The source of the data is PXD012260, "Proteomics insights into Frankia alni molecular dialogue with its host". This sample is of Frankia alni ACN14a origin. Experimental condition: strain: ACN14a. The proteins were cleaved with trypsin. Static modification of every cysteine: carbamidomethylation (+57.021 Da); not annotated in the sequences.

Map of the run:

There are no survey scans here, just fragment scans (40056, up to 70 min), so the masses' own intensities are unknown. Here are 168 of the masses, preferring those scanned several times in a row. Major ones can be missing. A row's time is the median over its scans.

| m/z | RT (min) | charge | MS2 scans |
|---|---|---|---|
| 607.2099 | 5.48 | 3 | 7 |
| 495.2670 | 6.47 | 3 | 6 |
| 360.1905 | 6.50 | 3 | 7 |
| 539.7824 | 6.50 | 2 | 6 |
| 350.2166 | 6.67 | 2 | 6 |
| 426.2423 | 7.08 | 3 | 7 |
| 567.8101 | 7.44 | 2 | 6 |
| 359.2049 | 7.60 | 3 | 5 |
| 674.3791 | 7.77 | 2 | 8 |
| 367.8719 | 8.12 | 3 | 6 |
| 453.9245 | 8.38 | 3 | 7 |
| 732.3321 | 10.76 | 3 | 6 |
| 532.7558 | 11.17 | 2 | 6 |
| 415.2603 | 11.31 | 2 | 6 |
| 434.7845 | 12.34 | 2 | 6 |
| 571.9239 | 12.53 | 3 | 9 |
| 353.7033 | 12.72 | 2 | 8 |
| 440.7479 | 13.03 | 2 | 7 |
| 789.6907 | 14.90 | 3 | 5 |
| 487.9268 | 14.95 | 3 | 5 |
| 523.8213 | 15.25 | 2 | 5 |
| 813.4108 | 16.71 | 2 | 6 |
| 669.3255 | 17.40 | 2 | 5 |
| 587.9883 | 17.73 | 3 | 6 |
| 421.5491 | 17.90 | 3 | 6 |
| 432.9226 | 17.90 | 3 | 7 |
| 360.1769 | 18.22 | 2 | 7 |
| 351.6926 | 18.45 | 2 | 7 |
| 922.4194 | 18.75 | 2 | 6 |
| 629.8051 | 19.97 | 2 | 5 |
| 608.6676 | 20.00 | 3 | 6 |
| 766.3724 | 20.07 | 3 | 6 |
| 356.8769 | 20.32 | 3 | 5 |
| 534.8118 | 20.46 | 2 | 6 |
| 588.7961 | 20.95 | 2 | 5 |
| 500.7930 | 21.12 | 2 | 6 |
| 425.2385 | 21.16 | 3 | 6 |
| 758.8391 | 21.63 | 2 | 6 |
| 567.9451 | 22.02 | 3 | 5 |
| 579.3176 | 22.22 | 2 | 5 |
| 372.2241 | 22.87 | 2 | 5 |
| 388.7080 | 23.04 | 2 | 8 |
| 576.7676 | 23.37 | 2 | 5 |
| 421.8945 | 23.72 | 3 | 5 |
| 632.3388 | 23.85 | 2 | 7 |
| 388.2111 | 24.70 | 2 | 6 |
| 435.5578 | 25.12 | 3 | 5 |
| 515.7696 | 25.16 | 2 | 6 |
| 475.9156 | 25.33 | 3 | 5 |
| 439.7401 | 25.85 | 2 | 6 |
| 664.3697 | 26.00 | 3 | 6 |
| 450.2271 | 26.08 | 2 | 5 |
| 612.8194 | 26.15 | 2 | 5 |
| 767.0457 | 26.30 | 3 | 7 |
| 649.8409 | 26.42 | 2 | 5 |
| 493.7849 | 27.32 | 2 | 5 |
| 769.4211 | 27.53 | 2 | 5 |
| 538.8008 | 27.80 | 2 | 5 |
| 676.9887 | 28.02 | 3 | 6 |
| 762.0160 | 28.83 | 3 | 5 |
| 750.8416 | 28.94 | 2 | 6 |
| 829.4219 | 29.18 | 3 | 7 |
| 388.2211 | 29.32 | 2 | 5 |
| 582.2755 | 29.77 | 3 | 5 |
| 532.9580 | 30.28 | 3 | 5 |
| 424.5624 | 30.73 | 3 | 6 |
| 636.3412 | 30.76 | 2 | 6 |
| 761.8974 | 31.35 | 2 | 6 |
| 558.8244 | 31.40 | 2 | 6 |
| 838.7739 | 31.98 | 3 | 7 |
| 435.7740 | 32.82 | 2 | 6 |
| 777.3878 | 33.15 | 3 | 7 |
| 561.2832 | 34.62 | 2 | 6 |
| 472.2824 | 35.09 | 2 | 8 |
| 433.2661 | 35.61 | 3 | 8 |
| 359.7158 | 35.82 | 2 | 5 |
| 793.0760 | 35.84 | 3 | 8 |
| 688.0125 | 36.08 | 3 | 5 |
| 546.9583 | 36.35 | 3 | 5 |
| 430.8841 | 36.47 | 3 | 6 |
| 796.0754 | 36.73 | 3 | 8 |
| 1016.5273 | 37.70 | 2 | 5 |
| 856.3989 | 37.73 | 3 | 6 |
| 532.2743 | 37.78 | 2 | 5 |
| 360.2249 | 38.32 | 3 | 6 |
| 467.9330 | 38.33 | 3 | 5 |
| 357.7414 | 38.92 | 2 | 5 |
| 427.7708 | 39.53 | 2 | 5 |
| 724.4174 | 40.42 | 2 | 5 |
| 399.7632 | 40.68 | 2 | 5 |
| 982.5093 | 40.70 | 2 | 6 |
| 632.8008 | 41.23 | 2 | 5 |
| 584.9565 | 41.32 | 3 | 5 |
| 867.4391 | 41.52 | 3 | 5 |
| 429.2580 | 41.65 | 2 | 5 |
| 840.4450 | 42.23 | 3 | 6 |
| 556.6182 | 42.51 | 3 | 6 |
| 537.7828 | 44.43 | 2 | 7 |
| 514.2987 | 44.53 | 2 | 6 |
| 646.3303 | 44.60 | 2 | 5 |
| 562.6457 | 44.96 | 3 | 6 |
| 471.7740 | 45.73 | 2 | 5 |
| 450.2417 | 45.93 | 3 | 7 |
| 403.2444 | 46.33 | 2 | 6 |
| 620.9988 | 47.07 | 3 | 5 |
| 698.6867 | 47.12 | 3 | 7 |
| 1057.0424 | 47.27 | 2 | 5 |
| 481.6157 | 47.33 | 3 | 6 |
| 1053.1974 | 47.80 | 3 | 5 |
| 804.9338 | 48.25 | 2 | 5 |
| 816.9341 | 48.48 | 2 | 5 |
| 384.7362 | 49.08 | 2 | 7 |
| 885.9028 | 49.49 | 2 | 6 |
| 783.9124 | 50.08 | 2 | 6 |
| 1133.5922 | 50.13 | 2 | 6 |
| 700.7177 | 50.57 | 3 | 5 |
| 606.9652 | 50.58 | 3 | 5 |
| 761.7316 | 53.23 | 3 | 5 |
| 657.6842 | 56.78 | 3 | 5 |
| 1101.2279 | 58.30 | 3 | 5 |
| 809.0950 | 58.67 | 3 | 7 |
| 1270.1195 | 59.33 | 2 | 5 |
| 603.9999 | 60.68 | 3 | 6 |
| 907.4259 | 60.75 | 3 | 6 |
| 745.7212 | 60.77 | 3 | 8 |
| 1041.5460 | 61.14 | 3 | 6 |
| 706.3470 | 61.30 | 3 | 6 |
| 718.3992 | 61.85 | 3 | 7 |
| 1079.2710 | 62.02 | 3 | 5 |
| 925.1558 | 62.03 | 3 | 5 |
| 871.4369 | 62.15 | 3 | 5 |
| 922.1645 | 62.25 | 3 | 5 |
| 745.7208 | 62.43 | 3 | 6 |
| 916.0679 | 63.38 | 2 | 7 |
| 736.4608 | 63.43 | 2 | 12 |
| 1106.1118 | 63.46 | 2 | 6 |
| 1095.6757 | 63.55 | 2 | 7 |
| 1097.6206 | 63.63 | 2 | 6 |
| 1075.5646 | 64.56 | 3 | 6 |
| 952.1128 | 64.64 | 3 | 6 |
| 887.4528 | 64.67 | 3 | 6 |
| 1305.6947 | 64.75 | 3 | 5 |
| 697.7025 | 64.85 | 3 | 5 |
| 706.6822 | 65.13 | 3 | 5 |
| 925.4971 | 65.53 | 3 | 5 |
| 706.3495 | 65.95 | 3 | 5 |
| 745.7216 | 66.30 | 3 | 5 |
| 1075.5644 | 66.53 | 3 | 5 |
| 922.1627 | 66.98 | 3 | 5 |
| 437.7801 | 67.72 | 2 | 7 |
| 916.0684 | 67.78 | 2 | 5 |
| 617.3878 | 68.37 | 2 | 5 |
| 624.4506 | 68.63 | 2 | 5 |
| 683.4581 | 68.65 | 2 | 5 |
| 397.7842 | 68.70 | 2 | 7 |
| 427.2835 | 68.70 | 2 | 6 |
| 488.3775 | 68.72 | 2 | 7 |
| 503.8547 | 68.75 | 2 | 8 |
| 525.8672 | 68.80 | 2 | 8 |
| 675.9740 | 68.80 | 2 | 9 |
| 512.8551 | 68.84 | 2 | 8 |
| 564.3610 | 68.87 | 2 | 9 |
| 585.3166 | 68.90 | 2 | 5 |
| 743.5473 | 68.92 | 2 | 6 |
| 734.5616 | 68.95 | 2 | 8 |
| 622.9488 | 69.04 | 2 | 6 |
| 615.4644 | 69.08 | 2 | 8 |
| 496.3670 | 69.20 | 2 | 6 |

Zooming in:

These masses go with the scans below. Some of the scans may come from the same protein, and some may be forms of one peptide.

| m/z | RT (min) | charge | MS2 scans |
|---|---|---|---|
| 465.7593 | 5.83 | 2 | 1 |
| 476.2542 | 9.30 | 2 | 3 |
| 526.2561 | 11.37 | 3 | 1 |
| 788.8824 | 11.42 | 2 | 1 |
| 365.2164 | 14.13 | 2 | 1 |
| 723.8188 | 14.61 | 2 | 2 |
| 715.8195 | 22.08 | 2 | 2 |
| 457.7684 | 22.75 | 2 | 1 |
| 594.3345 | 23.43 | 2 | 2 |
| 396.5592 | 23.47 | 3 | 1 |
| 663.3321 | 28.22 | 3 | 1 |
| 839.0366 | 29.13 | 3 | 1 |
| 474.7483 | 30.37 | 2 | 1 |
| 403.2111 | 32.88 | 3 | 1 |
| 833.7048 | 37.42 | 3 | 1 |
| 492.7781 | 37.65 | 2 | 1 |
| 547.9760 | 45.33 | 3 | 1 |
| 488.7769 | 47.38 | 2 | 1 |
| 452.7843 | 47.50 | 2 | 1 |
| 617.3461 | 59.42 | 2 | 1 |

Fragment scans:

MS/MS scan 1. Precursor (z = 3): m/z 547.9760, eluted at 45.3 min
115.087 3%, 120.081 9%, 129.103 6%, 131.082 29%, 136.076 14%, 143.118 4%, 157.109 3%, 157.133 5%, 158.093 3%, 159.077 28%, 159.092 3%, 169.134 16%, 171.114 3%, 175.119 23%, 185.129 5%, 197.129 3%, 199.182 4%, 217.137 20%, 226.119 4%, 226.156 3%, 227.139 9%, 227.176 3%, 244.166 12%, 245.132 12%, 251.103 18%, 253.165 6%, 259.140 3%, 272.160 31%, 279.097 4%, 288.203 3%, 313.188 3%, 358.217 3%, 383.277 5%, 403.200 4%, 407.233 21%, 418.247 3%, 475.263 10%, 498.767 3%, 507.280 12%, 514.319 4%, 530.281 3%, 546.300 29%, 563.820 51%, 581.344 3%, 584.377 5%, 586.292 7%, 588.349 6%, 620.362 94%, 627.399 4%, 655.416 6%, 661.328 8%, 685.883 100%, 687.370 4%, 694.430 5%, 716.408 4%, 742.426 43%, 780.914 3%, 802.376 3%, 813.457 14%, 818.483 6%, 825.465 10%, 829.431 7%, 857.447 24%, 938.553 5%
Likeliest peptide: SALMLLRPVDAGAATR (almost certain)
Explained peaks:
131.082  a2
157.109  y1-H2O
157.133  internal AL-CO
158.093  y1-NH3
159.077  b2
169.134  internal PV-CO
175.119  y1
185.129  internal AL
197.129  internal PV
199.182  internal LL-CO
217.137  internal LM-CO
227.176  internal LL
244.166  a3
245.132  internal LM
259.140  y2-NH3
272.160  b3
358.217  internal LML
383.277  internal LLR
403.200  b4
475.263  y5
498.767  y10-NH3++
507.280  y10++
514.319  internal MLLR
546.300  y6
563.820  y11++
620.362  y12++
661.328  y7
685.883  y13++
742.426  y14++
857.447  y9

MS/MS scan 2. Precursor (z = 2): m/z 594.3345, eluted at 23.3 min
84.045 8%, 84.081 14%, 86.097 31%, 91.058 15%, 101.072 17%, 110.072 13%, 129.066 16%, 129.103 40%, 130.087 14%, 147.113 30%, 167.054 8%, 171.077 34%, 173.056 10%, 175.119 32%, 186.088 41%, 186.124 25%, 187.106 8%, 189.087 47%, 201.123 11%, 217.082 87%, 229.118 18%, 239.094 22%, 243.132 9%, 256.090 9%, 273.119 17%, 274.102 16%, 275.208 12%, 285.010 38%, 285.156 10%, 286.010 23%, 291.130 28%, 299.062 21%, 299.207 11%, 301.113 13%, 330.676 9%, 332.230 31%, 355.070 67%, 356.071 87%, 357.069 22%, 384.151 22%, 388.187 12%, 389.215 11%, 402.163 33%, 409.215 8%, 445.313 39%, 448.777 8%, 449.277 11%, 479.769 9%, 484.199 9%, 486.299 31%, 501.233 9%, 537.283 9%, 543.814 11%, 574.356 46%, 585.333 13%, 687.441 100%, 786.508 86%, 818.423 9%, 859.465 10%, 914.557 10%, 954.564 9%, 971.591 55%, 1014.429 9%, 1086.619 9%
Likeliest peptide: TDGQVIELGKK (almost certain)
Explained peaks:
84.045  imm. E-H2O
84.081  imm. K-NH3
86.097  imm. L/I
101.072  imm. Q
129.103  y1-H2O
130.087  y1-NH3
147.113  y1
173.056  internal DG
186.088  internal GQ
186.124  internal GK
189.087  a2
217.082  b2
256.090  b3-H2O
274.102  b3
275.208  y2
285.156  internal GQV
299.207  internal LGK
301.113  internal DGQ
332.230  y3
384.151  b4-H2O
402.163  b4
445.313  y4
449.277  y8-NH3++
486.299  y9++
501.233  b5
543.814  y10++
574.356  y5
585.333  p-H2O++
687.441  y6
786.508  y7
954.564  y9-NH3
971.591  y9
1086.619  y10

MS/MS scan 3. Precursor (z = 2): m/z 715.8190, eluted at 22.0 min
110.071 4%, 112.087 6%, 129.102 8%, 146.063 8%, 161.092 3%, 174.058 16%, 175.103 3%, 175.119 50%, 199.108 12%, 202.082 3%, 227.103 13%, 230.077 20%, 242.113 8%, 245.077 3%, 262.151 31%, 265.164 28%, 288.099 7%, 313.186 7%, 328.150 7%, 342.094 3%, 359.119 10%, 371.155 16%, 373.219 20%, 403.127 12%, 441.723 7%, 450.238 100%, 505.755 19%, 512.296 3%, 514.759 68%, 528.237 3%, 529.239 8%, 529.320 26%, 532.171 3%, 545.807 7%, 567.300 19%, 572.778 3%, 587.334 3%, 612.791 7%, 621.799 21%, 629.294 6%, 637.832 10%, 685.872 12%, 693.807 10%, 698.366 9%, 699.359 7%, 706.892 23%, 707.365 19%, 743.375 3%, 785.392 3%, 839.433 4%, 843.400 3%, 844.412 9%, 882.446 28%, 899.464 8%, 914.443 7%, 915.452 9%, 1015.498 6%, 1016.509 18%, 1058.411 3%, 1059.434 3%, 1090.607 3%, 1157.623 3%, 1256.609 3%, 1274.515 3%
Likeliest peptide: [Acetyl]-MNDEPGTDRPTR (almost certain)
Explained peaks:
112.087  imm. R-NH3
146.063  a1
174.058  b1
175.119  y1
199.108  internal PT
202.082  internal ND-CO
227.103  internal EP
230.077  internal ND
245.077  internal DE
288.099  b2
359.119  internal NDE
371.155  internal PGTD
373.219  y3
403.127  b3
441.723  y8-NH3++
450.238  y8++
505.755  y9-H2O++
512.296  y4-NH3
514.759  y9++
529.320  y4
532.171  b4
629.294  y11++
785.392  y7-NH3
882.446  y8-NH3
899.464  y8
1058.411  b9

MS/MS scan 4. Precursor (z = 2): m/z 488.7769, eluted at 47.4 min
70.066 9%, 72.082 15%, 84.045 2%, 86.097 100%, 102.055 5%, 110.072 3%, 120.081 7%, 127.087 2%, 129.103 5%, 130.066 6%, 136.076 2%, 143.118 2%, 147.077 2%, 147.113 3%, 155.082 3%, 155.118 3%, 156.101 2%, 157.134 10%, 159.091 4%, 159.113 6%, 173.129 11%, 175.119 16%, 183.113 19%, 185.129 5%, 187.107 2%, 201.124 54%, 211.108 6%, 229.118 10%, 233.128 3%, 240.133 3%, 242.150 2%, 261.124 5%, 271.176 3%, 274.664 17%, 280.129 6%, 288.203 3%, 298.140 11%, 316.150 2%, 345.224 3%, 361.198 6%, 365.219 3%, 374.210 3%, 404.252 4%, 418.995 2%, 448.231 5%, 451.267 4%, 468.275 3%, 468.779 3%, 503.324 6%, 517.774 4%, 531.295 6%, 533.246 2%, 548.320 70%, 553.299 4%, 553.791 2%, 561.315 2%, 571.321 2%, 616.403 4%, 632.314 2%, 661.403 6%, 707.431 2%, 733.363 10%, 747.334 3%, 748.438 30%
Likeliest peptide: EVSLPYLR (almost certain)
Explained peaks:
70.066  imm. P
72.082  imm. V
84.045  imm. E-H2O
86.097  imm. L/I
102.055  a1
136.076  imm. Y
159.113  internal VS-CO
175.119  y1
187.107  internal VS
201.124  a2
211.108  b2-H2O
229.118  b2
233.128  internal PY-CO
261.124  internal PY
271.176  y2-NH3
274.664  y4++
288.203  y2
298.140  b3-H2O
316.150  b3
374.210  internal LPY
451.267  y3
531.295  y4-NH3
548.320  y4
661.403  y5
748.438  y6
Likely co-fragmented peptide: RYAGIGDIIVGTVK, charge 3, m/z 487.95; its peaks: y1 147.113, y4 404.252, b4 448.231, b5 561.315, y6 616.403, b7 733.363

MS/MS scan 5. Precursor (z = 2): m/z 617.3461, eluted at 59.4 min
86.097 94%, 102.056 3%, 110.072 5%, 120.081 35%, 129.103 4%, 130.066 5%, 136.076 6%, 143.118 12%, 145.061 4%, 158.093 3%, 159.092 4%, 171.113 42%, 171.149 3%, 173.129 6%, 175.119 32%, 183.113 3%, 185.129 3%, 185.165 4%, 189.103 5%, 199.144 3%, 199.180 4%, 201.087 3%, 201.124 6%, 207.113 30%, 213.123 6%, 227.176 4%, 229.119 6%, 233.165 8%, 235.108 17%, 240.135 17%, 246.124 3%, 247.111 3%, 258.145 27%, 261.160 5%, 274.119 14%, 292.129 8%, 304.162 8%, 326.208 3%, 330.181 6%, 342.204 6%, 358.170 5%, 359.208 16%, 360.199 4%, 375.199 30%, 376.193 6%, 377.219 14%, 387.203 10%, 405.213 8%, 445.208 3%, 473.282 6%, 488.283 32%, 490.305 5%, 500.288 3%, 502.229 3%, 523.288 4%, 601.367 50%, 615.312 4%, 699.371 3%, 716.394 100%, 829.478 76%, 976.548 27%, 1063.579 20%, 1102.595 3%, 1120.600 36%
Likeliest peptide: LGSFLDLLAER (almost certain)
Explained peaks:
86.097  imm. L/I
102.056  imm. E
120.081  imm. F
143.118  a2
145.061  internal GS
158.093  y1-NH3
171.113  b2
175.119  y1
185.129  internal LA
199.180  internal LL-CO
201.087  internal AE
201.124  internal LD-CO
207.113  internal SF-CO
227.176  internal LL
229.119  internal LD
233.165  internal FL-CO
235.108  internal SF
240.135  b3-H2O
258.145  b3
261.160  internal FL
274.119  internal GSF-H2O
292.129  internal GSF
304.162  y2
342.204  internal LDL
358.170  y3-NH3
375.199  y3
377.219  a4
387.203  b4-H2O
405.213  b4
488.283  y4
500.288  b5-H2O
523.288  y9-H2O++
601.367  y5
615.312  b6-H2O
699.371  y6-NH3
716.394  y6
829.478  y7
976.548  y8
1063.579  y9
1102.595  y10-H2O
1120.600  y10

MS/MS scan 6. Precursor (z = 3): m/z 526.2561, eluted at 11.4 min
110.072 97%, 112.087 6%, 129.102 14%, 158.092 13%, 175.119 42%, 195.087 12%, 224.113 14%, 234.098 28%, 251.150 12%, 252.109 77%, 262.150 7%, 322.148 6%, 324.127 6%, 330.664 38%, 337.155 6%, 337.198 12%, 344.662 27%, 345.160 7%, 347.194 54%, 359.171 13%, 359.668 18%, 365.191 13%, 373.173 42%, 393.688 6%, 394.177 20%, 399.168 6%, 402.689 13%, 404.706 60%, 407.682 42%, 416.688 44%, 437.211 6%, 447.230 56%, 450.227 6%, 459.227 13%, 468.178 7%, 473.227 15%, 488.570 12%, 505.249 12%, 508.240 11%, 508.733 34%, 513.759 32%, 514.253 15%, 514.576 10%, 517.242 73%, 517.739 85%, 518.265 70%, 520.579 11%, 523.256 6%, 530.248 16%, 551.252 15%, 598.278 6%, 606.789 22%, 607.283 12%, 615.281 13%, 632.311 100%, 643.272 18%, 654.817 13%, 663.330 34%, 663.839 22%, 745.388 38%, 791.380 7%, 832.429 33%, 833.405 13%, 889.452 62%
Likeliest peptide: GGHLGEHGSLNAGQSR (almost certain)
Explained peaks:
110.072  imm. H
112.087  imm. R-NH3
158.092  y1-NH3
175.119  y1
195.087  internal GH
224.113  a3
234.098  b3-H2O
251.150  internal HL
252.109  b3
262.150  y2
324.127  internal GEH
337.198  a4
344.662  b7++
365.191  b4
373.173  b8++
407.682  b9-H2O++
416.688  b9++
437.211  internal HLGE
447.230  y4
473.227  b10++
505.249  y10-NH3++
513.759  y10++
518.265  y5
520.579  p-NH3+++
530.248  b11++
551.252  b6
598.278  y12-NH3++
606.789  y12++
615.281  y6-NH3
632.311  y6
654.817  y13-NH3++
663.330  y13++
745.388  y7
832.429  y8
889.452  y9

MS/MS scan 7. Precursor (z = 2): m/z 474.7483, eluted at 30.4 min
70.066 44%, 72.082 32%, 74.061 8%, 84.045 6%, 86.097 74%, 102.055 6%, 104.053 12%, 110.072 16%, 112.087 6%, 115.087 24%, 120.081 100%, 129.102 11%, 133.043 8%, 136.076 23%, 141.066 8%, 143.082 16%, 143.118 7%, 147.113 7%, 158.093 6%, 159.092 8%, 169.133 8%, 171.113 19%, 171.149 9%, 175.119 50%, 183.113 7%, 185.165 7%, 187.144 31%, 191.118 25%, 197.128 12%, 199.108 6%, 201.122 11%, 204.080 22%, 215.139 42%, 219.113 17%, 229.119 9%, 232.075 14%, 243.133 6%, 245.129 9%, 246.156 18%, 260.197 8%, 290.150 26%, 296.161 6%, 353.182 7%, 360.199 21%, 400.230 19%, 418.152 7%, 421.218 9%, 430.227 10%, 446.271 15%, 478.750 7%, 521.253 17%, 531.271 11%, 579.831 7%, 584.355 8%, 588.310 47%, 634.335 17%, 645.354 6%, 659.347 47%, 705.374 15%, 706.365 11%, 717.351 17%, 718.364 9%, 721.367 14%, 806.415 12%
Likeliest peptide: AAFAIDNAR (almost certain)
Explained peaks:
86.097  imm. L/I
112.087  imm. R-NH3
115.087  a2
120.081  imm. F
143.082  b2
158.093  y1-NH3
175.119  y1
191.118  internal AF-CO
201.122  internal ID-CO
219.113  internal AF
229.119  internal ID
246.156  y2
290.150  b3
360.199  y3
430.227  y8-H2O++
588.310  y5
659.347  y6
806.415  y7

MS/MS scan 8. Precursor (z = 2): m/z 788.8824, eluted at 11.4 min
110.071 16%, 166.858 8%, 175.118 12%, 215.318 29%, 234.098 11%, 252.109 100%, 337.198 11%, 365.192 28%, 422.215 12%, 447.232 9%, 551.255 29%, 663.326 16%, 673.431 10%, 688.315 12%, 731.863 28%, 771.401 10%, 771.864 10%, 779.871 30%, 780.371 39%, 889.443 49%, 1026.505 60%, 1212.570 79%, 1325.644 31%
The same neutral mass as scan 6, in a different charge state and at about the same time. Shared peaks include that scan's b3, b4, b6, y1, y4, y9 and y13++.
Likeliest peptide: GGHLGEHGSLNAGQSR (almost certain)
Explained peaks:
110.071  imm. H
175.118  y1
234.098  b3-H2O
252.109  b3
337.198  a4
365.192  b4
422.215  b5
447.232  y4
551.255  b6
663.326  y13++
688.315  b7
731.863  y14++
779.871  p-H2O++
780.371  p-NH3++
889.443  y9
1026.505  y10
1212.570  y12
1325.644  y13

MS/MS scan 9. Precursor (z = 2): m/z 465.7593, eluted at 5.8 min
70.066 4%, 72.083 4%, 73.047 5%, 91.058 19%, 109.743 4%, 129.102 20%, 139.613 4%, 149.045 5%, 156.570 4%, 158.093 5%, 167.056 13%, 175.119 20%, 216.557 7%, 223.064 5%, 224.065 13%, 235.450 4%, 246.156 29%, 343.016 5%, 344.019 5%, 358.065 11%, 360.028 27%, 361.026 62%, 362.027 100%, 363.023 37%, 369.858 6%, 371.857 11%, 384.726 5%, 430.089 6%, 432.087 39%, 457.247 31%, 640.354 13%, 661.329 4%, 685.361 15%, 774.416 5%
Likeliest peptide: RIGTQEAR (more likely than not)
Explained peaks:
158.093  y1-NH3
175.119  y1
246.156  y2
457.247  p-NH3++
661.329  y6
685.361  b6
774.416  y7

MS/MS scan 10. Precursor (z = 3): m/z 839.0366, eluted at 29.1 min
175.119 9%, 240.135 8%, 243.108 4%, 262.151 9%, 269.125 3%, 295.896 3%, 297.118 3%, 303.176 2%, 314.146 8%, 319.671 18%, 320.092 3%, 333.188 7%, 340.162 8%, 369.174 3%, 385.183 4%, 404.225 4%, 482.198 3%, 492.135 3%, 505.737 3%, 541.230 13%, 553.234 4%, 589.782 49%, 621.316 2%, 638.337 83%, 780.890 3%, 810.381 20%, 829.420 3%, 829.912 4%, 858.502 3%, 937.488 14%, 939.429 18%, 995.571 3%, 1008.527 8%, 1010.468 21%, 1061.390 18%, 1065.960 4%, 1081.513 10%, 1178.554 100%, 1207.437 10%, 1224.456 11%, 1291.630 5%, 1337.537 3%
Likeliest peptide: AAGNAGGAGDM[Oxidation]GDYLPAAEGDPHASAR (almost certain)
Explained peaks:
175.119  y1
240.135  internal PAA
243.108  internal AGN
297.118  b4-NH3
314.146  b4
319.671  y6++
320.092  internal GDM[Oxidation]
333.188  y3
369.174  internal PAAE
385.183  b5
404.225  y4
482.198  b7-NH3
505.737  y10++
553.234  b8-NH3
589.782  y12++
621.316  y6-NH3
638.337  y6
810.381  y8
939.429  y9
1010.468  y10
1061.390  b13
1065.960  y22++
1081.513  y11
1178.554  y12
1207.437  b14-NH3
1224.456  b14
1291.630  y13
1337.537  b15

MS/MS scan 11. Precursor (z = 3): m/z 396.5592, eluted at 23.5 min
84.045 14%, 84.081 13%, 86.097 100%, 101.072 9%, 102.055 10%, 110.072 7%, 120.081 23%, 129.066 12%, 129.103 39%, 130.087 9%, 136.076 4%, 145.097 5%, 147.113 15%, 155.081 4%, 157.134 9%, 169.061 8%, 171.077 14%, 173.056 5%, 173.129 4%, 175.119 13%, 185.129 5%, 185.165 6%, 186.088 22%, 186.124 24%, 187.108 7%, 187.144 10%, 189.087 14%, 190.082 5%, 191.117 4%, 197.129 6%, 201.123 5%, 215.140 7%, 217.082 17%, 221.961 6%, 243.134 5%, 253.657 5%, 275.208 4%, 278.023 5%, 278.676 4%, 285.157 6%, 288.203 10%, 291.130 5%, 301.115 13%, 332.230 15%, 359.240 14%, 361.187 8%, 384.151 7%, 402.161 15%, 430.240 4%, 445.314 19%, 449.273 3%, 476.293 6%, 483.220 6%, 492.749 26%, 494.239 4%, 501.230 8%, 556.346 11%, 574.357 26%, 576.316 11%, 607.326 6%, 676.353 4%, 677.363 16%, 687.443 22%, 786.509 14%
The same neutral mass as scan 2, in a different charge state and at about the same time. Recurring here: scan 2's b5, y1, y2, y3, y4, y5, y6 and y7.
Likeliest peptide: TDGQVIELGKK (almost certain)
Explained peaks:
84.045  imm. E-H2O
84.081  imm. K-NH3
86.097  imm. L/I
101.072  imm. Q
102.055  imm. E
129.103  y1-H2O
130.087  y1-NH3
147.113  y1
173.056  internal DG
186.088  internal GQ
186.124  internal GK
189.087  a2
215.140  internal IE-CO
217.082  b2
243.134  internal IE
275.208  y2
278.676  y5-H2O++
285.157  internal GQV
301.115  internal DGQ
332.230  y3
384.151  b4-H2O
402.161  b4
445.314  y4
449.273  y8-NH3++
483.220  b5-H2O
501.230  b5
556.346  y5-H2O
574.357  y5
687.443  y6
786.509  y7

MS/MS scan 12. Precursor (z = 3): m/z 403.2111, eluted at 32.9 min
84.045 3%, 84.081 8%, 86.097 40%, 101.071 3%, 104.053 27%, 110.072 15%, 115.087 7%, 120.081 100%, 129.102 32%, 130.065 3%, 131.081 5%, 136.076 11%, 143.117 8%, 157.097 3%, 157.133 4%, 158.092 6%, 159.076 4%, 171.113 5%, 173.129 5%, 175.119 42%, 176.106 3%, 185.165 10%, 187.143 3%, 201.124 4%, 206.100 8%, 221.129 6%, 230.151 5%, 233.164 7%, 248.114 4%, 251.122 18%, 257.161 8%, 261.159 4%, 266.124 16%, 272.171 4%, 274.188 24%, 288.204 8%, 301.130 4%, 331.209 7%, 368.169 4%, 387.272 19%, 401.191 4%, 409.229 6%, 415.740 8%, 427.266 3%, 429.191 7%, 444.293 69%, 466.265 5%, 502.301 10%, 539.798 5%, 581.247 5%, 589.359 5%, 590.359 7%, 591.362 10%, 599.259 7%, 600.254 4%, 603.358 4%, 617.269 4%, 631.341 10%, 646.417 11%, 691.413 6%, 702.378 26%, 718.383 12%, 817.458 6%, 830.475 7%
Likeliest peptide: GAHYSTFGLVR (almost certain)
Explained peaks:
86.097  imm. L/I
101.071  a2
110.072  imm. H
120.081  imm. F
136.076  imm. Y
143.117  internal GL-CO
158.092  y1-NH3
171.113  internal GL
175.119  y1
248.114  b3-H2O
257.161  y2-NH3
266.124  b3
274.188  y2
301.130  internal HY
387.272  y3
401.191  a4
427.266  y4-NH3
429.191  b4
444.293  y4
591.362  y5
599.259  b6-H2O
617.269  b6
Likely co-fragmented peptide: MFTKAEDVLR, charge 3, m/z 403.88; its peaks: y2 288.204, y4 502.301, y5 631.341, y6 702.378, y7 830.475

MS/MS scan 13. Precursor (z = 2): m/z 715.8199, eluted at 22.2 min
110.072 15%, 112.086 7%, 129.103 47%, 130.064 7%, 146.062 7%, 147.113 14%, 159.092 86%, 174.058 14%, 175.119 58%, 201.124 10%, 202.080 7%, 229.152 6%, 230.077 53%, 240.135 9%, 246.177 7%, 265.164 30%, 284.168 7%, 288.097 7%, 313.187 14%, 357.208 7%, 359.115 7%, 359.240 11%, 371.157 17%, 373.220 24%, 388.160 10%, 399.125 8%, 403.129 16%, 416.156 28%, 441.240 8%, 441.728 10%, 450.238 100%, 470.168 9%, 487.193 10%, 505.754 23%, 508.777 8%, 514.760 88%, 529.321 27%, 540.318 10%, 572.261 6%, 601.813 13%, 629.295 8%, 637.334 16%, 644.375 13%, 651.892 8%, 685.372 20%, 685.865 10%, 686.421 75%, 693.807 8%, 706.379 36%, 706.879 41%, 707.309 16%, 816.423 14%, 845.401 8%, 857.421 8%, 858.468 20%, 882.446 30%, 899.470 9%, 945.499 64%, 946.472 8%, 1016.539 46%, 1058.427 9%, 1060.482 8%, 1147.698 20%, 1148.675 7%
Same precursor as scan 3 and at about the same time. Recurring here: scan 3's b9, y1, y3, y4, y8, y8++, y9++ and y11++.
Likeliest peptide: [Acetyl]-MNDEPGTDRPTR (almost certain)
Explained peaks:
112.086  imm. R-NH3
146.062  a1
174.058  b1
175.119  y1
371.157  internal PGTD
373.220  y3
403.129  b3
441.728  y8-NH3++
450.238  y8++
505.754  y9-H2O++
514.760  y9++
529.321  y4
629.295  y11++
707.309  p-NH3++
882.446  y8-NH3
899.470  y8
1058.427  b9

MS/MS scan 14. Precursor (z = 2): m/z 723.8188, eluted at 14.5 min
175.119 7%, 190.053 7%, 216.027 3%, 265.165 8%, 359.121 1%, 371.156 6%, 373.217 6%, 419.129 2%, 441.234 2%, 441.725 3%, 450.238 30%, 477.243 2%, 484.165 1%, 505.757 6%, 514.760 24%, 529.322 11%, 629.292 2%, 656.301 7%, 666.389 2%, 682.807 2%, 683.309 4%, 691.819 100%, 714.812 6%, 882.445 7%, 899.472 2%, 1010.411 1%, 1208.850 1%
Relative to scan 13, this peptide measures about 16.00 Da heavier. The peaks in common include that scan's y1, y3, y4, y8, y8++, y9++ and y11++. Shifted by that mass: scan 13's b1 to 190.053, b3 to 419.129.
Likeliest peptide: [Acetyl]-M[Oxidation]NDEPGTDRPTR (almost certain)
Explained peaks:
175.119  y1
190.053  b1
359.121  internal NDE
371.156  internal PGTD
373.217  y3
419.129  b3
441.234  y8-H2O++
441.725  y8-NH3++
450.238  y8++
484.165  b4-CH4SO
505.757  y9-H2O++
514.760  y9++
529.322  y4
629.292  y11++
691.819  p-CH4SO++
714.812  p-H2O++
882.445  y8-NH3
899.472  y8
1010.411  b9-CH4SO

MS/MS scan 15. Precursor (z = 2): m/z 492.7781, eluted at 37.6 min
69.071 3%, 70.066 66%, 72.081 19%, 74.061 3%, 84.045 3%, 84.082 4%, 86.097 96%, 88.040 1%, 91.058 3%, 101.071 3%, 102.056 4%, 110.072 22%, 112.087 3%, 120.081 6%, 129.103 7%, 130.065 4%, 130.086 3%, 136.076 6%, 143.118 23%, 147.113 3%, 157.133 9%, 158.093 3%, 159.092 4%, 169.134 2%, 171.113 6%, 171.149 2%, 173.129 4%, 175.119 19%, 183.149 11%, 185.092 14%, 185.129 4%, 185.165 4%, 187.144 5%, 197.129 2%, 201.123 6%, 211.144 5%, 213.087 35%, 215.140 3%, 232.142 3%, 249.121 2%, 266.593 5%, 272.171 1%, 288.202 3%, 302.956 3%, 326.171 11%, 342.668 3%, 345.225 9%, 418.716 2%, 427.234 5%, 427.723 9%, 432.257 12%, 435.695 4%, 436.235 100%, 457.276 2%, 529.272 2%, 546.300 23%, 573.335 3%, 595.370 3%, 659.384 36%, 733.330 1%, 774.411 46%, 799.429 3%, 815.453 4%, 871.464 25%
Likeliest peptide: IPDLNSGLR (almost certain)
Explained peaks:
70.066  imm. P
86.097  imm. L/I
88.040  imm. D
112.087  imm. R-NH3
143.118  internal GL-CO
158.093  y1-NH3
171.113  internal GL
175.119  y1
183.149  a2
185.092  internal PD-CO
211.144  b2
213.087  internal PD
288.202  y2
326.171  b3
345.225  y3
427.234  y8-H2O++
427.723  y8-NH3++
432.257  y4
436.235  y8++
529.272  y5-NH3
546.300  y5
659.384  y6
774.411  y7
871.464  y8

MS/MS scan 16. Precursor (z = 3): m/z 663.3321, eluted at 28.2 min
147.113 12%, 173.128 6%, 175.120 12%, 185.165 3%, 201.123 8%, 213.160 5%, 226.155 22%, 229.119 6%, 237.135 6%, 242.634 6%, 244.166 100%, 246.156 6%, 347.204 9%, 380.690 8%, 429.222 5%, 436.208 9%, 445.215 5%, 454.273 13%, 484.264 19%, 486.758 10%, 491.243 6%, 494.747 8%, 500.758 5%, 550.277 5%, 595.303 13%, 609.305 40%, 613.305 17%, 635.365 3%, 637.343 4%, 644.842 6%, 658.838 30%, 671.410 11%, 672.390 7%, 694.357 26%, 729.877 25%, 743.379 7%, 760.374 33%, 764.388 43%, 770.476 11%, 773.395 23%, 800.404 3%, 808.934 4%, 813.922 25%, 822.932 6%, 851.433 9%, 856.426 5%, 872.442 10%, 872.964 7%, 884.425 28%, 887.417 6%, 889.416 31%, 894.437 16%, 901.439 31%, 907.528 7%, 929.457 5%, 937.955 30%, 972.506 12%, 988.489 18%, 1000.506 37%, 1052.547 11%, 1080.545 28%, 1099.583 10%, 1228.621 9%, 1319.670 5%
Likeliest peptide: LSSSRPDTGVVEFEHTAR (almost certain)
Explained peaks:
173.128  a2
175.120  y1
201.123  b2
229.119  internal VE
242.634  y4++
246.156  y2
347.204  y3
380.690  y6++
436.208  y7-H2O++
445.215  y7++
484.264  y4
494.747  y8++
500.758  b10++
595.303  y5-H2O
613.305  y5
743.379  b7
760.374  y6
884.425  b9-NH3
889.416  y7
894.437  y16++
901.439  b9
937.955  y17++
988.489  y8
1000.506  b10
1099.583  b11
1228.621  b12
Likely co-fragmented peptide: TGRNPATGEPVHVAASVVPK, charge 3, m/z 663.03; its peaks: y1 147.113, y2 244.166, b4 429.222, y7 671.410, y8 770.476, b11 1080.545

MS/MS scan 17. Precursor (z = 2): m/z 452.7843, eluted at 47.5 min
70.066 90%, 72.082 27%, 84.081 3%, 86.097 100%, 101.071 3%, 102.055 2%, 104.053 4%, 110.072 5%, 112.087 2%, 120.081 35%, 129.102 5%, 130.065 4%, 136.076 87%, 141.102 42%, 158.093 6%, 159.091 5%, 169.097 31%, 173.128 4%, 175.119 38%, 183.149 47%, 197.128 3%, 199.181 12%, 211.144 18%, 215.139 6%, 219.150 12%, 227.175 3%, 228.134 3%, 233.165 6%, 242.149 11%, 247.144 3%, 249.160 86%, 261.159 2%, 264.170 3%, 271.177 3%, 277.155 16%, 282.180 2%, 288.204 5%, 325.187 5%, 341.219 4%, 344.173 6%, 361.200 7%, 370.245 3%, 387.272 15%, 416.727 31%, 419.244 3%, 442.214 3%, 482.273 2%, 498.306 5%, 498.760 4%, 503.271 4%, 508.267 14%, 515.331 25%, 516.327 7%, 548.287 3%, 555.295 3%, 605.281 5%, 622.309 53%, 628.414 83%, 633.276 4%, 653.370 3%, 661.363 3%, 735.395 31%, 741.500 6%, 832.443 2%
Likeliest peptide: YILQVLR (almost certain)
Explained peaks:
72.082  imm. V
86.097  imm. L/I
101.071  imm. Q
112.087  imm. R-NH3
136.076  imm. Y
158.093  y1-NH3
175.119  y1
199.181  internal IL-CO
227.175  internal IL
228.134  internal QV
242.149  internal LQ
249.160  a2
271.177  y2-NH3
277.155  b2
288.204  y2
341.219  internal LQV
370.245  y3-NH3
387.272  y3
498.306  y4-NH3
515.331  y4
628.414  y5
741.500  y6

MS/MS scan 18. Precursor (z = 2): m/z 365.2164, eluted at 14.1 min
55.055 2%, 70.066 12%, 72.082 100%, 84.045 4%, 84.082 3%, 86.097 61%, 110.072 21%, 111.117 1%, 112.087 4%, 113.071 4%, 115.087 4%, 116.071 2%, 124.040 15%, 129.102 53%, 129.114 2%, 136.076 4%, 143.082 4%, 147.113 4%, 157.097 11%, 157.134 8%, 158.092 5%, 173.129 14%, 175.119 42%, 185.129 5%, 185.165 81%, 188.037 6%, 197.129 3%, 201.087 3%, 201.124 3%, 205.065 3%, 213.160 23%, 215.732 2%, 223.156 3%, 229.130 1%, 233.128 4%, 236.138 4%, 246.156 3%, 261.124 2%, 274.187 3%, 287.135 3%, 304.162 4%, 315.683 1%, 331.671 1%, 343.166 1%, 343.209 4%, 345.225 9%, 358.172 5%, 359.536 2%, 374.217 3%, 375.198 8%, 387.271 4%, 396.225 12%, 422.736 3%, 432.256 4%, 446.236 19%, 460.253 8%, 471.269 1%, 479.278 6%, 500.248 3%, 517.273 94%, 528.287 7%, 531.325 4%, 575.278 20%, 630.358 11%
Likeliest peptide: VLAAAER (highly likely) or VIAAAER (less likely)
Mass alone cannot separate the I and L versions.
Explained peaks under the best match:
72.082  imm. V
84.045  imm. E-H2O
86.097  imm. L/I
112.087  imm. R-NH3
115.087  internal AA-CO
129.114  imm. R
143.082  internal AA
157.134  internal LA-CO
158.092  y1-NH3
175.119  y1
185.129  internal LA
185.165  a2
201.087  internal AE
213.160  b2
287.135  y2-NH3
304.162  y2
315.683  y6++
358.172  y3-NH3
375.198  y3
446.236  y4
500.248  y5-NH3
517.273  y5
630.358  y6

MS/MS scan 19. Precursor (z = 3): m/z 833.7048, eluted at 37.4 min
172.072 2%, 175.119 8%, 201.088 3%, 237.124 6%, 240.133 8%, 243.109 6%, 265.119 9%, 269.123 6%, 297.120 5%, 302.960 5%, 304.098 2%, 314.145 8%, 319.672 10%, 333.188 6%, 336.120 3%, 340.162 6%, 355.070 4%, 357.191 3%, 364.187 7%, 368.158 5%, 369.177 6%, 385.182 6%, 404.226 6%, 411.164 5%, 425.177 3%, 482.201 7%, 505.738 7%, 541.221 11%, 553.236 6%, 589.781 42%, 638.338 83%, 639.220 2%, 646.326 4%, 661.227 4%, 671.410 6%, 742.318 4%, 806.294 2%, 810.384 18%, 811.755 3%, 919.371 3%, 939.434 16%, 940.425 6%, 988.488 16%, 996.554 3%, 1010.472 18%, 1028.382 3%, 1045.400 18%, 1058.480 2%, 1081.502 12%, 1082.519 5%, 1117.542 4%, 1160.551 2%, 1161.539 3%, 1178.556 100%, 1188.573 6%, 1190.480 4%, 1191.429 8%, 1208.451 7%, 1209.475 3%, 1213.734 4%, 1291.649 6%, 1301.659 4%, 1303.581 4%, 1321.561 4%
Relative to scan 10, this peptide measures about 16.00 Da lighter. Shared peaks include that scan's y8, y9, y10, y10++, y11, y12, y12++ and y13. Shifted by that mass: that scan's b13 to 1045.400, b14 to 1208.451, b15 to 1321.561.
Likeliest peptide: AAGNAGGAGDMGDYLPAAEGDPHASAR (almost certain)
Explained peaks:
172.072  internal GN
175.119  y1
201.088  internal AE
240.133  internal PAA
243.109  internal AGN
297.120  b4-NH3
304.098  internal GDM
314.145  b4
319.672  y6++
333.188  y3
336.120  internal GDY
357.191  a5
368.158  b5-NH3
369.177  internal PAAE
385.182  b5
404.226  y4
425.177  b6-NH3
482.201  b7-NH3
505.738  y10++
553.236  b8-NH3
589.781  y12++
638.338  y6
646.326  y13++
742.318  b10
810.384  y8
939.434  y9
1010.472  y10
1028.382  b13-NH3
1045.400  b13
1081.502  y11
1160.551  y12-H2O
1161.539  y12-NH3
1178.556  y12
1191.429  b14-NH3
1208.451  b14
1291.649  y13
1321.561  b15
Likely co-fragmented peptide: TYVIAEPCVDVKDR, charge 2, m/z 832.91; its peaks: b2 265.119, b3 364.187, y8 988.488, y10 1188.573, y11 1301.659

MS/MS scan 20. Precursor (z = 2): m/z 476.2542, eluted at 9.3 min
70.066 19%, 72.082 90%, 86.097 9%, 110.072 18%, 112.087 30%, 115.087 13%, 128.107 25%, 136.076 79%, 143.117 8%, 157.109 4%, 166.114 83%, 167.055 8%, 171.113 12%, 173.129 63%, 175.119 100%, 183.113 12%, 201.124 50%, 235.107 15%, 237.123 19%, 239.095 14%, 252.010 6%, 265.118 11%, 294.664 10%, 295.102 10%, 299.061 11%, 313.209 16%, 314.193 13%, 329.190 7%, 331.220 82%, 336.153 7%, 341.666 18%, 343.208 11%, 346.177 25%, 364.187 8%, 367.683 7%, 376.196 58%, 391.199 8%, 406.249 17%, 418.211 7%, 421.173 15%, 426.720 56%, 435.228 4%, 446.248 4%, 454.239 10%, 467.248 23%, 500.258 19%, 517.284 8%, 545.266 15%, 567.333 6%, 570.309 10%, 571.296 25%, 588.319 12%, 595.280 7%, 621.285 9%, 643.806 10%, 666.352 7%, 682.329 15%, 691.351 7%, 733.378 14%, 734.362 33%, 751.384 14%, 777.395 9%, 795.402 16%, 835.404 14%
Likeliest peptide: VTYAADRR (almost certain)
Explained peaks:
72.082  imm. V
112.087  imm. R-NH3
136.076  imm. Y
157.109  y1-H2O
173.129  a2
175.119  y1
183.113  b2-H2O
201.124  b2
235.107  internal YA
237.123  internal TY-CO
265.118  internal TY
294.664  y5++
313.209  y2-H2O
314.193  y2-NH3
331.220  y2
336.153  internal TYA
346.177  b3-H2O
364.187  b3
367.683  y6-NH3++
376.196  y6++
418.211  y7-NH3++
421.173  internal YAAD
426.720  y7++
435.228  b4
446.248  y3
467.248  p-H2O++
500.258  y4-NH3
517.284  y4
570.309  y5-H2O
571.296  y5-NH3
588.319  y5
621.285  b6
733.378  y6-H2O
734.362  y6-NH3
751.384  y6
777.395  b7
835.404  y7-NH3

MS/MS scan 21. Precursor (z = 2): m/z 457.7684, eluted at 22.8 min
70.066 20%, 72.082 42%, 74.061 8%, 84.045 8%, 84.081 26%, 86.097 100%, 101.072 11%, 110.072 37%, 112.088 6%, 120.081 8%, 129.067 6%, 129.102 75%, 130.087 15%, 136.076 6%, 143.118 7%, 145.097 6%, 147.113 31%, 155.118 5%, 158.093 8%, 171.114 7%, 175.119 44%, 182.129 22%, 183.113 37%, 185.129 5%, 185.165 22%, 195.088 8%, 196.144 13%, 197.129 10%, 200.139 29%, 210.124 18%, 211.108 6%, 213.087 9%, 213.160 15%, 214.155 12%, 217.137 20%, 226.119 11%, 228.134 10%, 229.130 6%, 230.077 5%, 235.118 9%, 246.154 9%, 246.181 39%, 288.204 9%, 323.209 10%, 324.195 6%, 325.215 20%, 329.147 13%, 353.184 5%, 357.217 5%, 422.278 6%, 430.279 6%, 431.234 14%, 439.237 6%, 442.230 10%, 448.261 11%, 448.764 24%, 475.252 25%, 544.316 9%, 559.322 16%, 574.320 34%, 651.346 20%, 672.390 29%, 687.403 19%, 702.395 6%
Likeliest peptide: QVIVNDVK (almost certain)
Explained peaks:
72.082  imm. V
84.045  imm. Q-NH3
84.081  imm. K-NH3
86.097  imm. L/I
101.072  a1
129.102  y1-H2O
130.087  y1-NH3
147.113  y1
185.165  internal VI-CO
200.139  a2
210.124  b2-H2O
211.108  b2-NH3
213.160  internal VI
228.134  b2
230.077  internal ND
246.181  y2
323.209  b3-H2O
324.195  b3-NH3
329.147  internal VND
422.278  b4-H2O
442.230  internal IVND
448.764  p-H2O++
475.252  y4
574.320  y5
651.346  b6-H2O
687.403  y6

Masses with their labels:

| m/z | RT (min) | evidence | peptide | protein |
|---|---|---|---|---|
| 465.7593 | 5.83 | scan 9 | RIGTQEAR (uncertain) | Glycosyl transferase (Q0RRB1), if the peptide is right |
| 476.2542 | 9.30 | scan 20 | VTYAADRR | Secreted protein (Q0RPK2) |
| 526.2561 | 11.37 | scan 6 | GGHLGEHGSLNAGQSR | Nucleotide pyrophosphatase (Q0RD15) |
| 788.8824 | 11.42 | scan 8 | GGHLGEHGSLNAGQSR | Nucleotide pyrophosphatase (Q0RD15) |
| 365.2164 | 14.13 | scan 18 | VLAAAER | PPM-type phosphatase domain-containing protein (Q0RBZ2) |
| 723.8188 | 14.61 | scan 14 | [Acetyl]-M[Oxidation]NDEPGTDRPTR | Secreted protein (Q0RPK2) |
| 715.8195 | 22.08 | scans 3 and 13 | [Acetyl]-MNDEPGTDRPTR | Secreted protein (Q0RPK2) |
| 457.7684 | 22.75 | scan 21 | QVIVNDVK | Nucleotide pyrophosphatase (Q0RD15) |
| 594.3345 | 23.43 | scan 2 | TDGQVIELGKK | Secreted protein (Q0RPK2) |
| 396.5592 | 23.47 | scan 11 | TDGQVIELGKK | Secreted protein (Q0RPK2) |
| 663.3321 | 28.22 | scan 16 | LSSSRPDTGVVEFEHTAR | MaoC-like domain-containing protein (Q0RL45) |
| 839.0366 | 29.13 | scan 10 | AAGNAGGAGDM[Oxidation]GDYLPAAEGDPHASAR | Nucleotide pyrophosphatase (Q0RD15) |
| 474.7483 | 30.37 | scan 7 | AAFAIDNAR | PPM-type phosphatase domain-containing protein (Q0RBZ2) |
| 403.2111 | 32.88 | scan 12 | GAHYSTFGLVR | Nucleotide pyrophosphatase (Q0RD15) |
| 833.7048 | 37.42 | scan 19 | AAGNAGGAGDMGDYLPAAEGDPHASAR | Nucleotide pyrophosphatase (Q0RD15) |
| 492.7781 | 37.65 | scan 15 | IPDLNSGLR | Glycosyl transferase (Q0RRB1) |
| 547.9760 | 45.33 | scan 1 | SALMLLRPVDAGAATR | MaoC-like domain-containing protein (Q0RL45) |
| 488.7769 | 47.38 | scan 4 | EVSLPYLR | Glycosyl transferase (Q0RRB1) |
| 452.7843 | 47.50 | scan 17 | YILQVLR | Glycosyl transferase (Q0RRB1) |
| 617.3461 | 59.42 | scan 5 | LGSFLDLLAER | Nucleotide pyrophosphatase (Q0RD15) |

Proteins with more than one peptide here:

- Scans 1 and 16: 2 peptides of MaoC-like domain-containing protein (FRAAL3116, Q0RL45). These scans cover residues 139-156 and 169-184 of its 192 residues.
- Scans 2, 3, 11, 13, 14 and 20: 3 peptides of Secreted protein (FRAAL1879, Q0RPK2). These scans cover residues 1-12, 197-207 and 227-234 of its 234 residues.
- Scans 4, 15 and 17: 3 peptides of Glycosyl transferase (FRAAL1248, Q0RRB1). These scans cover residues 185-193, 198-205 and 253-259 of its 327 residues. Scan 9 may belong here too.
- Scans 5, 6, 8, 10, 12, 19 and 21: 5 peptides of Nucleotide pyrophosphatase (FRAAL6035, Q0RD15). These scans cover residues 164-179, 313-320, 359-396 and 464-474 of its 542 residues.
- Scans 7 and 18: 2 peptides of PPM-type phosphatase domain-containing protein (FRAAL6415, Q0RBZ2). These scans cover residues 430-438 and 678-684 of its 703 residues.